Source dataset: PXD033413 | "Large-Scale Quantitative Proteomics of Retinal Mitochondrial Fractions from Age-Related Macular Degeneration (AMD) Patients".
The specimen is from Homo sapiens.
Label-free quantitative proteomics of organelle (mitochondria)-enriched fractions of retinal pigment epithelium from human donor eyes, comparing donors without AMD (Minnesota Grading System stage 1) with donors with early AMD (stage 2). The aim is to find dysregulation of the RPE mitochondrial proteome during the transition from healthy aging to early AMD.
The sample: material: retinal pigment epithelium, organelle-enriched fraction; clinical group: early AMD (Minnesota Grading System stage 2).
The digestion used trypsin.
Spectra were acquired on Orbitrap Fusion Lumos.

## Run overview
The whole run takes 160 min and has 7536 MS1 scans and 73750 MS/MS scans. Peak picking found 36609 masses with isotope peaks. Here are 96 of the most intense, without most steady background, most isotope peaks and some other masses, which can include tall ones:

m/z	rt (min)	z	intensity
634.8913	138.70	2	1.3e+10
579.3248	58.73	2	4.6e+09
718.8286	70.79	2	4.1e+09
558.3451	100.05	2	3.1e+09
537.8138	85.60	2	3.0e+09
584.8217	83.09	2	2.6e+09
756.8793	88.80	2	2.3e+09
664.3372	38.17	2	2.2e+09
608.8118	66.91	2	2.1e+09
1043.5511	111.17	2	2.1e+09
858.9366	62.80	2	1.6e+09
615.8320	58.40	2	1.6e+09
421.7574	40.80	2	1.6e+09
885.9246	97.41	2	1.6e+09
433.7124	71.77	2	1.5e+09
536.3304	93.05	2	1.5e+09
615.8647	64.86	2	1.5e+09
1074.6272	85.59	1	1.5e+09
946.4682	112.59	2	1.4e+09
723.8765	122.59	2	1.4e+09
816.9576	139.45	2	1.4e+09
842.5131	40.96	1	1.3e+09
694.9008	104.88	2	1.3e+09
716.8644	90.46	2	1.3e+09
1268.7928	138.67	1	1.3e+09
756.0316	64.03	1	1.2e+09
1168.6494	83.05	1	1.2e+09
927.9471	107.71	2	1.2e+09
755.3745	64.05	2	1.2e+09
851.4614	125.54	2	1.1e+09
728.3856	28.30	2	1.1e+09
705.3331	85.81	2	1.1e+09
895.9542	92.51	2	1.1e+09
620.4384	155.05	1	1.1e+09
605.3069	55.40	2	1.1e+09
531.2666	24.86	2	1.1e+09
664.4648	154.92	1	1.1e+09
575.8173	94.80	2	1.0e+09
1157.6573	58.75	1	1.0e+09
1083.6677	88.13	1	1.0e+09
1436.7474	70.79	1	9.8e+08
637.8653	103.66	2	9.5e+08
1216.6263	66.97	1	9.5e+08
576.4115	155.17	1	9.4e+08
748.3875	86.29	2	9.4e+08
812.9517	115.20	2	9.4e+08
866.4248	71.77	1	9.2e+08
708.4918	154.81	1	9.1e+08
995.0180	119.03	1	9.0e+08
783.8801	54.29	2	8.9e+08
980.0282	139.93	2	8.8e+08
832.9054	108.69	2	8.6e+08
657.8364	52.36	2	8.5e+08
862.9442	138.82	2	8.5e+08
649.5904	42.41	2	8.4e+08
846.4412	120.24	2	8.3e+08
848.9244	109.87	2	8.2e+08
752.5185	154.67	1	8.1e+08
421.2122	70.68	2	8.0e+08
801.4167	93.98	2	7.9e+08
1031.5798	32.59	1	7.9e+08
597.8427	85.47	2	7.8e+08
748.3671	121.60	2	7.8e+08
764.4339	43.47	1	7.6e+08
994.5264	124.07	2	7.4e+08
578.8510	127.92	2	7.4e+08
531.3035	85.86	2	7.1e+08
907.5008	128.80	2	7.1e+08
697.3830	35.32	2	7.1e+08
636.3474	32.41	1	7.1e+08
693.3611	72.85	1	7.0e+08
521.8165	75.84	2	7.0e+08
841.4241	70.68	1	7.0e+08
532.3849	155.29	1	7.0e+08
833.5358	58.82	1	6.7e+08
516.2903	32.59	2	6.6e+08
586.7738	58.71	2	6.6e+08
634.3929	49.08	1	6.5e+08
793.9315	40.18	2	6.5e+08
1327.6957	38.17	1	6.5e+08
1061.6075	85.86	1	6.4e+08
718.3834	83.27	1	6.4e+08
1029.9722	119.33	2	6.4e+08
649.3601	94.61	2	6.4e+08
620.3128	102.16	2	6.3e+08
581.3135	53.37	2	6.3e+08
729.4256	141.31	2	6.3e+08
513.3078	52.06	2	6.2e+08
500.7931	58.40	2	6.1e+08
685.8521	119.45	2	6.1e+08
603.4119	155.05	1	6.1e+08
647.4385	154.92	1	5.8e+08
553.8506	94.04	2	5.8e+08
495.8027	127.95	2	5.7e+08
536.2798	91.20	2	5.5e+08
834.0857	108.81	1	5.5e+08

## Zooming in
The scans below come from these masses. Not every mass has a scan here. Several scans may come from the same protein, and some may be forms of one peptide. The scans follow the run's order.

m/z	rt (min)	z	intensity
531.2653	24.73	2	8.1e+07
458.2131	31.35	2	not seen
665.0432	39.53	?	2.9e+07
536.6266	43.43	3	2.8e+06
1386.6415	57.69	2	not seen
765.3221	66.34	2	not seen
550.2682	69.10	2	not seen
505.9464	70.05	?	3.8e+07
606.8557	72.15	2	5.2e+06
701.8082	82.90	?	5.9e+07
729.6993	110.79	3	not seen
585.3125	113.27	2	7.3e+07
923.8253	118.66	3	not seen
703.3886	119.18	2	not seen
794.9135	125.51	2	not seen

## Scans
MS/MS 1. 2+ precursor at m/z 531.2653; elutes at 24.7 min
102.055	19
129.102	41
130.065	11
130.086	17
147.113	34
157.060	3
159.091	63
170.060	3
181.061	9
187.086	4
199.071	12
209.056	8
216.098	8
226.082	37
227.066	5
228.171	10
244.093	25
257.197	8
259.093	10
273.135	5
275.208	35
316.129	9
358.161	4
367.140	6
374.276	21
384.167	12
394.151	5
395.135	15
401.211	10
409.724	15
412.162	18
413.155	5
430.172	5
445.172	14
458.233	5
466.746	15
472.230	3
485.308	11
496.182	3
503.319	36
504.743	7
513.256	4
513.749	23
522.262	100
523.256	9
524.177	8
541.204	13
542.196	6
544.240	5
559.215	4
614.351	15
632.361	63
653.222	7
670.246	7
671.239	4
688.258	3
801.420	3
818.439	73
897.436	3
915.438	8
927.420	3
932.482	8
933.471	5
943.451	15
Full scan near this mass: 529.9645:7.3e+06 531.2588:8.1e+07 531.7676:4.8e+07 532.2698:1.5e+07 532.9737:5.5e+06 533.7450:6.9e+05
Sequence: ENWEEVKK (prob. 99%)
Source protein: Retinoid isomerohydrolase (RPE65, Q16518)
Peak annotations: 102.055 a1 | 129.102 y1-H2O | 130.086 y1-NH3 | 147.113 y1 | 159.091 W immonium | 216.098 a2 | 226.082 b2-H2O | 227.066 b2-NH3 | 228.171 internal VK | 244.093 b2 | 257.197 y2-H2O | 259.093 internal EE | 275.208 y2 | 316.129 internal WE | 358.161 internal EEV | 374.276 y3 | 401.211 y6-NH3^2 | 409.724 y6^2 | 412.162 b3-H2O | 430.172 b3 | 445.172 internal WEE | 458.233 y7-NH3^2 | 466.746 y7^2 | 485.308 y4-H2O | 503.319 y4 | 522.262 prec-H2O^2 | 541.204 b4-H2O | 544.240 internal WEEV | 559.215 b4 | 614.351 y5-H2O | 632.361 y5 | 670.246 b5-H2O | 688.258 b5 | 801.420 y6-NH3 | 818.439 y6 | 932.482 y7

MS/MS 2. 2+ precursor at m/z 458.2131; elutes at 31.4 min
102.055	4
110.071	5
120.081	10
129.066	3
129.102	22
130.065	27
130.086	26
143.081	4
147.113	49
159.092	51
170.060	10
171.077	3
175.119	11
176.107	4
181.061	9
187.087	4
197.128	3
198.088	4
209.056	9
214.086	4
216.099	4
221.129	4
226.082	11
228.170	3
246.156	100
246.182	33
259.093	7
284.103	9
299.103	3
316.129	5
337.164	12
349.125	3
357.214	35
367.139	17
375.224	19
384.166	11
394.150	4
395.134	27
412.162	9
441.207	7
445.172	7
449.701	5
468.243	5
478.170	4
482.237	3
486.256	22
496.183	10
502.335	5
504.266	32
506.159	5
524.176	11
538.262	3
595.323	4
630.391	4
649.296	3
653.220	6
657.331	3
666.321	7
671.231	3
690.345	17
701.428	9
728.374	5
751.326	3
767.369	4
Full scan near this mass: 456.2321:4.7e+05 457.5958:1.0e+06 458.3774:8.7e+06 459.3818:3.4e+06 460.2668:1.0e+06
Sequence: (-18.01)-ENWEEVK (prob. 70%)
Source protein: Retinoid isomerohydrolase (RPE65, Q16518), if the peptide is right
Peak annotations: 102.055 E immonium | 129.102 y1-H2O | 130.086 y1-NH3 | 147.113 y1 | 159.092 W immonium | 198.088 a2 | 209.056 b2-NH3 | 226.082 b2 | 228.170 y2-H2O | 246.182 y2 | 259.093 internal EE | 316.129 internal WE | 337.164 y5-NH3^2 | 357.214 y3-H2O | 375.224 y3 | 384.166 a3 | 394.150 b3-H2O | 395.134 b3-NH3 | 412.162 b3 | 445.172 internal WEE | 449.701 prec-NH3^2 | 486.256 y4-H2O | 504.266 y4 | 524.176 b4-NH3 | 653.220 b5-NH3 | 690.345 y5

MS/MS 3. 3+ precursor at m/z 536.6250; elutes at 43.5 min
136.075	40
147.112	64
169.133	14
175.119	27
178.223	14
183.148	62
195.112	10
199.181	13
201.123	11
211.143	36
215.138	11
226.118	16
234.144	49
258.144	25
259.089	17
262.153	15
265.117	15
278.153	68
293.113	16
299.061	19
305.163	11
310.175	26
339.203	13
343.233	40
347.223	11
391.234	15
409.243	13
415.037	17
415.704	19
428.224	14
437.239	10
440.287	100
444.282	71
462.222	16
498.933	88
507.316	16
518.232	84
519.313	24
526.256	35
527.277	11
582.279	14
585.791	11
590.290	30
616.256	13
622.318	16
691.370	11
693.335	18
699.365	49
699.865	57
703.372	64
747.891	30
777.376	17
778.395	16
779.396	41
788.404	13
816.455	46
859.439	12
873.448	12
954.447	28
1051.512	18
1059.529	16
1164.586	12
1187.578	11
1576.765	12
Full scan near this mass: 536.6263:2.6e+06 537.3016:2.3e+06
Sequence: IPPLQADK(+57.02)EDPISK (prob. 45%); alternatively IPPLQAD(+57.02)KEDPISK (prob. 20%); alternatively IPPLQADKED(+57.02)PISK (prob. 5%)
Source protein: Retinoid isomerohydrolase (RPE65, Q16518), if the peptide is right
Peak annotations (top candidate): 147.112 y1 | 183.148 a2 | 211.143 b2 | 234.144 y2 | 339.203 internal PLQ | 437.239 y7^2 | 444.282 y4 | 498.933 y13^3 | 622.318 b11-H2O^2 | 699.365 y12^2 | 699.865 y12^2+i | 747.891 y13^2 | 1059.529 y9 | 1164.586 b10 | 1187.578 y10

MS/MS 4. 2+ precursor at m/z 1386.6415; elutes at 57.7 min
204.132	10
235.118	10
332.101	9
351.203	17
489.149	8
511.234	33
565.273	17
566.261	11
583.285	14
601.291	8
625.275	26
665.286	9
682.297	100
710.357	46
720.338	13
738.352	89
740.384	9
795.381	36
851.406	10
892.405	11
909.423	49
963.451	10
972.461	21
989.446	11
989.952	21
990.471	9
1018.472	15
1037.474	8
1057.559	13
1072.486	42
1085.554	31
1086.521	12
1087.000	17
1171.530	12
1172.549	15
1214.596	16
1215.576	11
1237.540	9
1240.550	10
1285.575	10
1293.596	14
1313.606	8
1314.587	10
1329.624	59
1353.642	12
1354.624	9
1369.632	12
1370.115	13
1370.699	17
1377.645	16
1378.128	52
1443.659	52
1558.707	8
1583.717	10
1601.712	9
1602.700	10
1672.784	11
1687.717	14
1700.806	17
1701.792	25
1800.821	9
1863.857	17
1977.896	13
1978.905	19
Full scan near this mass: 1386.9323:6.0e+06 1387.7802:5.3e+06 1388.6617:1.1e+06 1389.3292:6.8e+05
Sequence: SVNGATAHPHIENDGTVYNIGNC(+57.02)FGK (prob. 99%)
Source protein: Retinoid isomerohydrolase (RPE65, Q16518)
Peak annotations: 204.132 y2 | 235.118 internal HP | 332.101 internal GNC(+57.02) | 351.203 y3 | 511.234 y4 | 583.285 b7-H2O | 601.291 b7 | 625.275 y5 | 682.297 y6 | 710.357 a8 | 720.338 b8-H2O | 738.352 b8 | 795.381 y7 | 892.405 y8-NH3 | 909.423 y8 | 972.461 b10 | 989.446 b19^2 | 989.952 b19^2+i | 1037.474 b20-NH3^2 | 1057.559 a11 | 1072.486 y9 | 1085.554 b11 | 1172.549 y21^2 | 1214.596 b12 | 1293.596 y24^2 | 1313.606 b25^2 | 1329.624 y12 | 1377.645 prec-H2O^2 | 1378.128 prec-NH3^2 | 1443.659 b14 | 1558.707 y14 | 1583.717 b16-H2O | 1601.712 b16 | 1687.717 y15 | 1700.806 b17 | 1800.821 y16 | 1863.857 b18 | 1977.896 b19 | 1978.905 b19+i

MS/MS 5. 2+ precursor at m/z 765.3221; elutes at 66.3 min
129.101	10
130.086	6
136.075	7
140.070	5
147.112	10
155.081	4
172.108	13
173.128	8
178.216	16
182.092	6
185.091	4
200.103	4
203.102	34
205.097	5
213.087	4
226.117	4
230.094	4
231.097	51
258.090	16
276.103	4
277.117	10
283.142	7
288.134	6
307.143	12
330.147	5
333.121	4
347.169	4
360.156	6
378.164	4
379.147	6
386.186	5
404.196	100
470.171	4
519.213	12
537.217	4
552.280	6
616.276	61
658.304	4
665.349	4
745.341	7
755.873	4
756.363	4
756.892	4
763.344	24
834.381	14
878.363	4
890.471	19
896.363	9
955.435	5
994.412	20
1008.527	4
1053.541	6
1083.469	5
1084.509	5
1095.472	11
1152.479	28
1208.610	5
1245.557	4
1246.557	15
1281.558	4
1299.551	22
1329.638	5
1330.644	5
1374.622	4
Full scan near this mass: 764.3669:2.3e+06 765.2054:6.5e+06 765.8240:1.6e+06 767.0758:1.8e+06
Sequence: TEFGTC(+57.02)AFPDPC(+57.02)K (prob. 99%)
Source protein: Retinoid isomerohydrolase (RPE65, Q16518)
Peak annotations: 129.101 y1-H2O | 130.086 y1-NH3 | 147.112 y1 | 203.102 a2 | 205.097 internal FG | 213.087 b2-H2O | 230.094 internal PC(+57.02)-CO | 231.097 b2 | 258.090 internal PC(+57.02) | 277.117 internal EF | 307.143 y2 | 333.121 internal TC(+57.02)A | 360.156 b3-H2O | 378.164 b3 | 386.186 y3-H2O | 404.196 y3 | 470.171 internal PDPC(+57.02) | 616.276 y5 | 745.341 y6-H2O | 763.344 y6 | 834.381 y7 | 896.363 b8-H2O | 994.412 y8 | 1152.479 y10 | 1299.551 y11

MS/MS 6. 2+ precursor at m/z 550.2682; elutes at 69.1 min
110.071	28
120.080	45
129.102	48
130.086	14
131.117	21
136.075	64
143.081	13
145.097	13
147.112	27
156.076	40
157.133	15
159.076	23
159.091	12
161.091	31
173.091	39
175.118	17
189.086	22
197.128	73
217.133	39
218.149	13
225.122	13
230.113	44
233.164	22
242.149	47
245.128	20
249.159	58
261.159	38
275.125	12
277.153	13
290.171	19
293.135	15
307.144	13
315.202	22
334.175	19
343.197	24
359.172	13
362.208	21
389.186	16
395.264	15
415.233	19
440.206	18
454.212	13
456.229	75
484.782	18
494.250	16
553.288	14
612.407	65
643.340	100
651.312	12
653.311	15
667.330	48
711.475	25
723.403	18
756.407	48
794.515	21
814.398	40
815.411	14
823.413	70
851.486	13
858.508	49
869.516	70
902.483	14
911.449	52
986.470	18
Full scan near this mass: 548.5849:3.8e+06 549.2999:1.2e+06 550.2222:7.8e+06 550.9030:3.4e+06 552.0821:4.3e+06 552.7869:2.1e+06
Sequence: TSPFNLFHH (prob. 99%)
Source protein: Retinoid isomerohydrolase (RPE65, Q16518)
Peak annotations: 110.071 H immonium | 120.080 F immonium | 156.076 y1 | 161.091 a2 | 189.086 b2 | 275.125 y2-H2O | 293.135 y2 | 359.172 internal PFN | 440.206 y3 | 456.229 y7^2 | 553.288 y4 | 667.330 y5 | 814.398 y6 | 911.449 y7

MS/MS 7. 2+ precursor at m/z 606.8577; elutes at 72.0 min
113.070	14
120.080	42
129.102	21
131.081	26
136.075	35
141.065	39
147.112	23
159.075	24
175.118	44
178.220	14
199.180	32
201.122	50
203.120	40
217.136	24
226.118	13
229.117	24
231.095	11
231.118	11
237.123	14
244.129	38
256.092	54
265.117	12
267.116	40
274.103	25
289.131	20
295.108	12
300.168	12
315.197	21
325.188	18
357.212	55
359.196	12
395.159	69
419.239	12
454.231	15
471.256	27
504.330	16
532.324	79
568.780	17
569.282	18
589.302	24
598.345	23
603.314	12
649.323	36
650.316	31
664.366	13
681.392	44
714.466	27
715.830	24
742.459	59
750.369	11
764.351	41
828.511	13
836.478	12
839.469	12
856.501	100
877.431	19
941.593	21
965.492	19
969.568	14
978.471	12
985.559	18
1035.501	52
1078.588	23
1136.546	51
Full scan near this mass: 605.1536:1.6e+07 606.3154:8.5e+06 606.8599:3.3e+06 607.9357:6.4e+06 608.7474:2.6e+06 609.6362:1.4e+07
Sequence: RYVLPLNID(-18.01)K (prob. 85%)
Source protein: Retinoid isomerohydrolase (RPE65, Q16518)
Peak annotations: 129.102 y1-H2O | 136.075 Y immonium | 147.112 y1 | 226.118 y2-H2O | 244.129 y2 | 325.188 internal PLN | 357.212 y3 | 419.239 b3 | 454.231 y4-NH3 | 471.256 y4 | 504.330 a4 | 532.324 b4 | 598.345 prec-NH3^2 | 664.366 y6-NH3 | 681.392 y6 | 714.466 a6 | 742.459 b6 | 828.511 a7 | 839.469 b7-NH3 | 856.501 b7

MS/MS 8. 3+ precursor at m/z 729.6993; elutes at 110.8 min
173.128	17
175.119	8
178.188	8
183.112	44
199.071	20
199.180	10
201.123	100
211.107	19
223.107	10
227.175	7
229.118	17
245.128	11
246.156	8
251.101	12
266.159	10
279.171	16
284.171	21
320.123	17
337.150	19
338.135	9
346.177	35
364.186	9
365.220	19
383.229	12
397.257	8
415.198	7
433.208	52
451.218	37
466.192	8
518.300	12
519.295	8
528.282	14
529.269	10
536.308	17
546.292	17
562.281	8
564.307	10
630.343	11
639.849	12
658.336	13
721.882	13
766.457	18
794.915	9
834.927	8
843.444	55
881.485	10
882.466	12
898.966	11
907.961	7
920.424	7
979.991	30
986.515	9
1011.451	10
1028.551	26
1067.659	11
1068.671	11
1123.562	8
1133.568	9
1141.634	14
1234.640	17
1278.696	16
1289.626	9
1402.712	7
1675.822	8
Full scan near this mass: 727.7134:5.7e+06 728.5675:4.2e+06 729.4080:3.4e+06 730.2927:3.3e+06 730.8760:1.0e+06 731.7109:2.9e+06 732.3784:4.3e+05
Sequence: EVGSEPFYHLFDGQALLHK (prob. 99%)
Source protein: Retinoid isomerohydrolase (RPE65, Q16518)
Peak annotations: 201.123 a2 | 211.107 b2-H2O | 229.118 b2 | 266.159 y2-H2O | 284.171 y2 | 320.123 internal FDG | 397.257 y3 | 433.208 internal LFDG | 639.849 y11^2 | 658.336 internal PFYHL | 766.457 y7 | 794.915 y13^2 | 834.927 y14-NH3^2 | 843.444 y14^2 | 881.485 y8 | 898.966 y15-H2O^2 | 907.961 y15^2 | 979.991 y17^2 | 1028.551 y9 | 1141.634 y10 | 1278.696 y11

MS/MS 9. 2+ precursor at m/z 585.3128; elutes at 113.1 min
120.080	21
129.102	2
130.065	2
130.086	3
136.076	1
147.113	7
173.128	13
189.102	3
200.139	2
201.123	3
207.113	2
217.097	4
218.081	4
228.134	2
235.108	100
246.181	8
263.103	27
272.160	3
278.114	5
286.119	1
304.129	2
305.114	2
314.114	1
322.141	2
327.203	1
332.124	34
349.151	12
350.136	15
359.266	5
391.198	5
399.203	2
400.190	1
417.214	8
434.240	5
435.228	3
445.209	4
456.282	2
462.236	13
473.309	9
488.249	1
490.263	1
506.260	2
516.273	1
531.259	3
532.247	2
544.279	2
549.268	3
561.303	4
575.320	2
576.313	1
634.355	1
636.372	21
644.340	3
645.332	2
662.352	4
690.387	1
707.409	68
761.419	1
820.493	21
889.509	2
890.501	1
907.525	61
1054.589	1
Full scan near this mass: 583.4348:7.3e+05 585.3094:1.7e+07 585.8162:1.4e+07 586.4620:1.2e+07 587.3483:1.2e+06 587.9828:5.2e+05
Sequence: N(+0.98)FSIAYNIVK (prob. 99%)
Source protein: Retinoid isomerohydrolase (RPE65, Q16518)
Peak annotations: 120.080 F immonium | 129.102 y1-H2O | 130.086 y1-NH3 | 136.076 Y immonium | 147.113 y1 | 173.128 internal SI-CO | 200.139 internal NI-CO | 201.123 internal SI | 228.134 internal NI | 235.108 a2 | 246.181 y2 | 263.103 b2 | 272.160 internal SIA | 278.114 internal YN | 322.141 a3 | 327.203 internal NIV | 332.124 b3-H2O | 349.151 internal AYN | 350.136 b3 | 359.266 y3 | 391.198 internal YNI | 445.209 b4-H2O | 456.282 y4-NH3 | 462.236 internal IAYN | 473.309 y4 | 490.263 internal YNIV | 576.313 prec-H2O^2 | 636.372 y5 | 690.387 y6-NH3 | 707.409 y6 | 820.493 y7 | 889.509 y8-H2O | 890.501 y8-NH3 | 907.525 y8 | 1054.589 y9

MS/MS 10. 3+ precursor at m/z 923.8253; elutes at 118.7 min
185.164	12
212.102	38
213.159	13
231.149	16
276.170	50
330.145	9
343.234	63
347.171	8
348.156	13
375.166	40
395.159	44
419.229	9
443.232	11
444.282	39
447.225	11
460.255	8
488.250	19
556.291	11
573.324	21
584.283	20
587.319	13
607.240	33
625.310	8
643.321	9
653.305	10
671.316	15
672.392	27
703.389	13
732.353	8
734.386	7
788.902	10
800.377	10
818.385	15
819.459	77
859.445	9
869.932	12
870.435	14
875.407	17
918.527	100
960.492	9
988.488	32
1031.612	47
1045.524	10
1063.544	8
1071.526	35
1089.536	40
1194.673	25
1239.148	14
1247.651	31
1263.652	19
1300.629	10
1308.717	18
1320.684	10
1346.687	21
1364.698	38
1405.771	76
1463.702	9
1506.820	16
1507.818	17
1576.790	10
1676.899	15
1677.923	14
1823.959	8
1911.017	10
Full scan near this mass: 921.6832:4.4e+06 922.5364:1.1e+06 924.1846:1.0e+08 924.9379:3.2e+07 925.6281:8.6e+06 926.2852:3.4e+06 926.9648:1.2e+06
Sequence: FKPSYVHSFGLTPNYIVFVETPVK (prob. 99%)
Source protein: Retinoid isomerohydrolase (RPE65, Q16518)
Peak annotations: 185.164 internal IV-CO | 212.102 internal PN | 213.159 internal IV | 276.170 b2 | 330.145 internal PSY-H2O | 343.234 y3 | 348.156 internal PSY | 375.166 internal PNY | 419.229 internal FGLT | 443.232 b4-NH3 | 444.282 y4 | 447.225 internal PSYV | 460.255 b4 | 488.250 internal PNYI | 573.324 y5 | 584.283 internal PSYVH | 587.319 internal PNYIV | 671.316 internal PSYVHS | 672.392 y6 | 703.389 y12^2 | 734.386 internal PNYIVF | 819.459 y7 | 859.445 b7 | 869.932 b15^2 | 870.435 b15^2+i | 918.527 y8 | 1031.612 y9 | 1194.673 y10 | 1239.148 y22-NH3^2 | 1247.651 y22^2 | 1263.652 b11 | 1308.717 y11 | 1346.687 b12-H2O | 1364.698 b12 | 1405.771 y12 | 1506.820 y13 | 1507.818 y13+i | 1911.017 y17

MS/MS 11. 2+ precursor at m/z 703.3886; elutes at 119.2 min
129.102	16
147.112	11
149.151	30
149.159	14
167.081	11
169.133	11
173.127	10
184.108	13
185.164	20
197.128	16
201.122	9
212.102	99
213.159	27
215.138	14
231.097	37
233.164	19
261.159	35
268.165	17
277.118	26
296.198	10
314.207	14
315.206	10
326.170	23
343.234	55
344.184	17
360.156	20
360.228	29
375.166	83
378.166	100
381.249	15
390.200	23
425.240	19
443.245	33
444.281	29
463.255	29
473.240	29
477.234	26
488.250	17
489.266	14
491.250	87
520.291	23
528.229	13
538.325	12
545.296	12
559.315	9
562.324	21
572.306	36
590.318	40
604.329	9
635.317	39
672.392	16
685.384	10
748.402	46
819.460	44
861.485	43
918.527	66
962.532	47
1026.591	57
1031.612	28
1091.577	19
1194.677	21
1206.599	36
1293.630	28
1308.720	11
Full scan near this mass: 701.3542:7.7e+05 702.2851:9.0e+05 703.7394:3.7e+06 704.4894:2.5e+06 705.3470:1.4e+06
Against scan 10, the neutral mass is about 1363.69 Da lighter. Shared peaks include that scan's y3, y4, y6, y7, y8, y9, y10 and y11.
Sequence: PNYIVFVETPVK (prob. 99%)
Source protein: Retinoid isomerohydrolase (RPE65, Q16518)
Peak annotations: 129.102 y1-H2O | 147.112 y1 | 184.108 a2 | 212.102 b2 | 343.234 y3 | 360.228 internal IVF | 375.166 b3 | 444.281 y4 | 477.234 internal FVET | 488.250 b4 | 672.392 y6 | 819.460 y7 | 918.527 y8 | 1031.612 y9 | 1194.677 y10 | 1308.720 y11

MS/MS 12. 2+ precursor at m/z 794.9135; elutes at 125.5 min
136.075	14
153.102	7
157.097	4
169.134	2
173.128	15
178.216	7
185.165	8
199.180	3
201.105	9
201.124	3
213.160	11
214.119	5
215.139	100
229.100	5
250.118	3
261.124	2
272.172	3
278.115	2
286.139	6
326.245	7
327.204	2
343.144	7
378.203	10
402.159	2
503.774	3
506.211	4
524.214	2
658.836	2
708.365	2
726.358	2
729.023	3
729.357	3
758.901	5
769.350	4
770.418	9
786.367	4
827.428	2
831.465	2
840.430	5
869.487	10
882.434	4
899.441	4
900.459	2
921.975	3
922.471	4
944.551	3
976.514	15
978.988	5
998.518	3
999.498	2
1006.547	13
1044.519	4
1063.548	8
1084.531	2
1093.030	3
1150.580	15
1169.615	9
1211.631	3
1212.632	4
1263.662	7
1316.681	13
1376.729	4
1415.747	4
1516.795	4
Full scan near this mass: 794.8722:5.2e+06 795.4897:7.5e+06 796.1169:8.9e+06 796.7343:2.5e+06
Sequence: GVEVTDNALVNVYPV (prob. 99%)
Source protein: Retinoid isomerohydrolase (RPE65, Q16518)
Peak annotations: 136.075 Y immonium | 157.097 b2 | 215.139 y2 | 286.139 b3 | 327.204 internal LVN | 378.203 y3 | 769.350 b8-NH3 | 786.367 b8 | 882.434 b9-NH3 | 899.441 b9 | 998.518 b10 | 1211.631 b12 | 1212.632 b12+i

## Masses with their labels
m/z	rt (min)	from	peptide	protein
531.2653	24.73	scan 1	ENWEEVKK	RPE65
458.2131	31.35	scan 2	(-18.01)-ENWEEVK (uncertain)	RPE65, if the peptide is right
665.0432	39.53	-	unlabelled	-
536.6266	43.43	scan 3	IPPLQADK(+57.02)EDPISK (only a guess)	RPE65, if the peptide is right
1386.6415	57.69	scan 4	SVNGATAHPHIENDGTVYNIGNC(+57.02)FGK	RPE65
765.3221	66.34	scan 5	TEFGTC(+57.02)AFPDPC(+57.02)K	RPE65
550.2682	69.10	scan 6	TSPFNLFHH	RPE65
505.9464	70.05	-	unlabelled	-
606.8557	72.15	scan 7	RYVLPLNID(-18.01)K	RPE65
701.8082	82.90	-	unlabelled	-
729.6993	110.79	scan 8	EVGSEPFYHLFDGQALLHK	RPE65
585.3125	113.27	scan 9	N(+0.98)FSIAYNIVK	RPE65
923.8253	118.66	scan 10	FKPSYVHSFGLTPNYIVFVETPVK	RPE65
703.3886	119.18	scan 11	PNYIVFVETPVK	RPE65
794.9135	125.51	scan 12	GVEVTDNALVNVYPV	RPE65

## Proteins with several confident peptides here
- Scans 1, 4, 5, 6, 7, 8, 9, 10, 11 and 12: 10 peptides of Retinoid isomerohydrolase (RPE65, Q16518). These scans cover residues 51-69, 101-113, 125-139, 173-208, 235-258, 306-314, 348-355 and 367-376 of its 533 residues. Scans 2 and 3 may belong here too.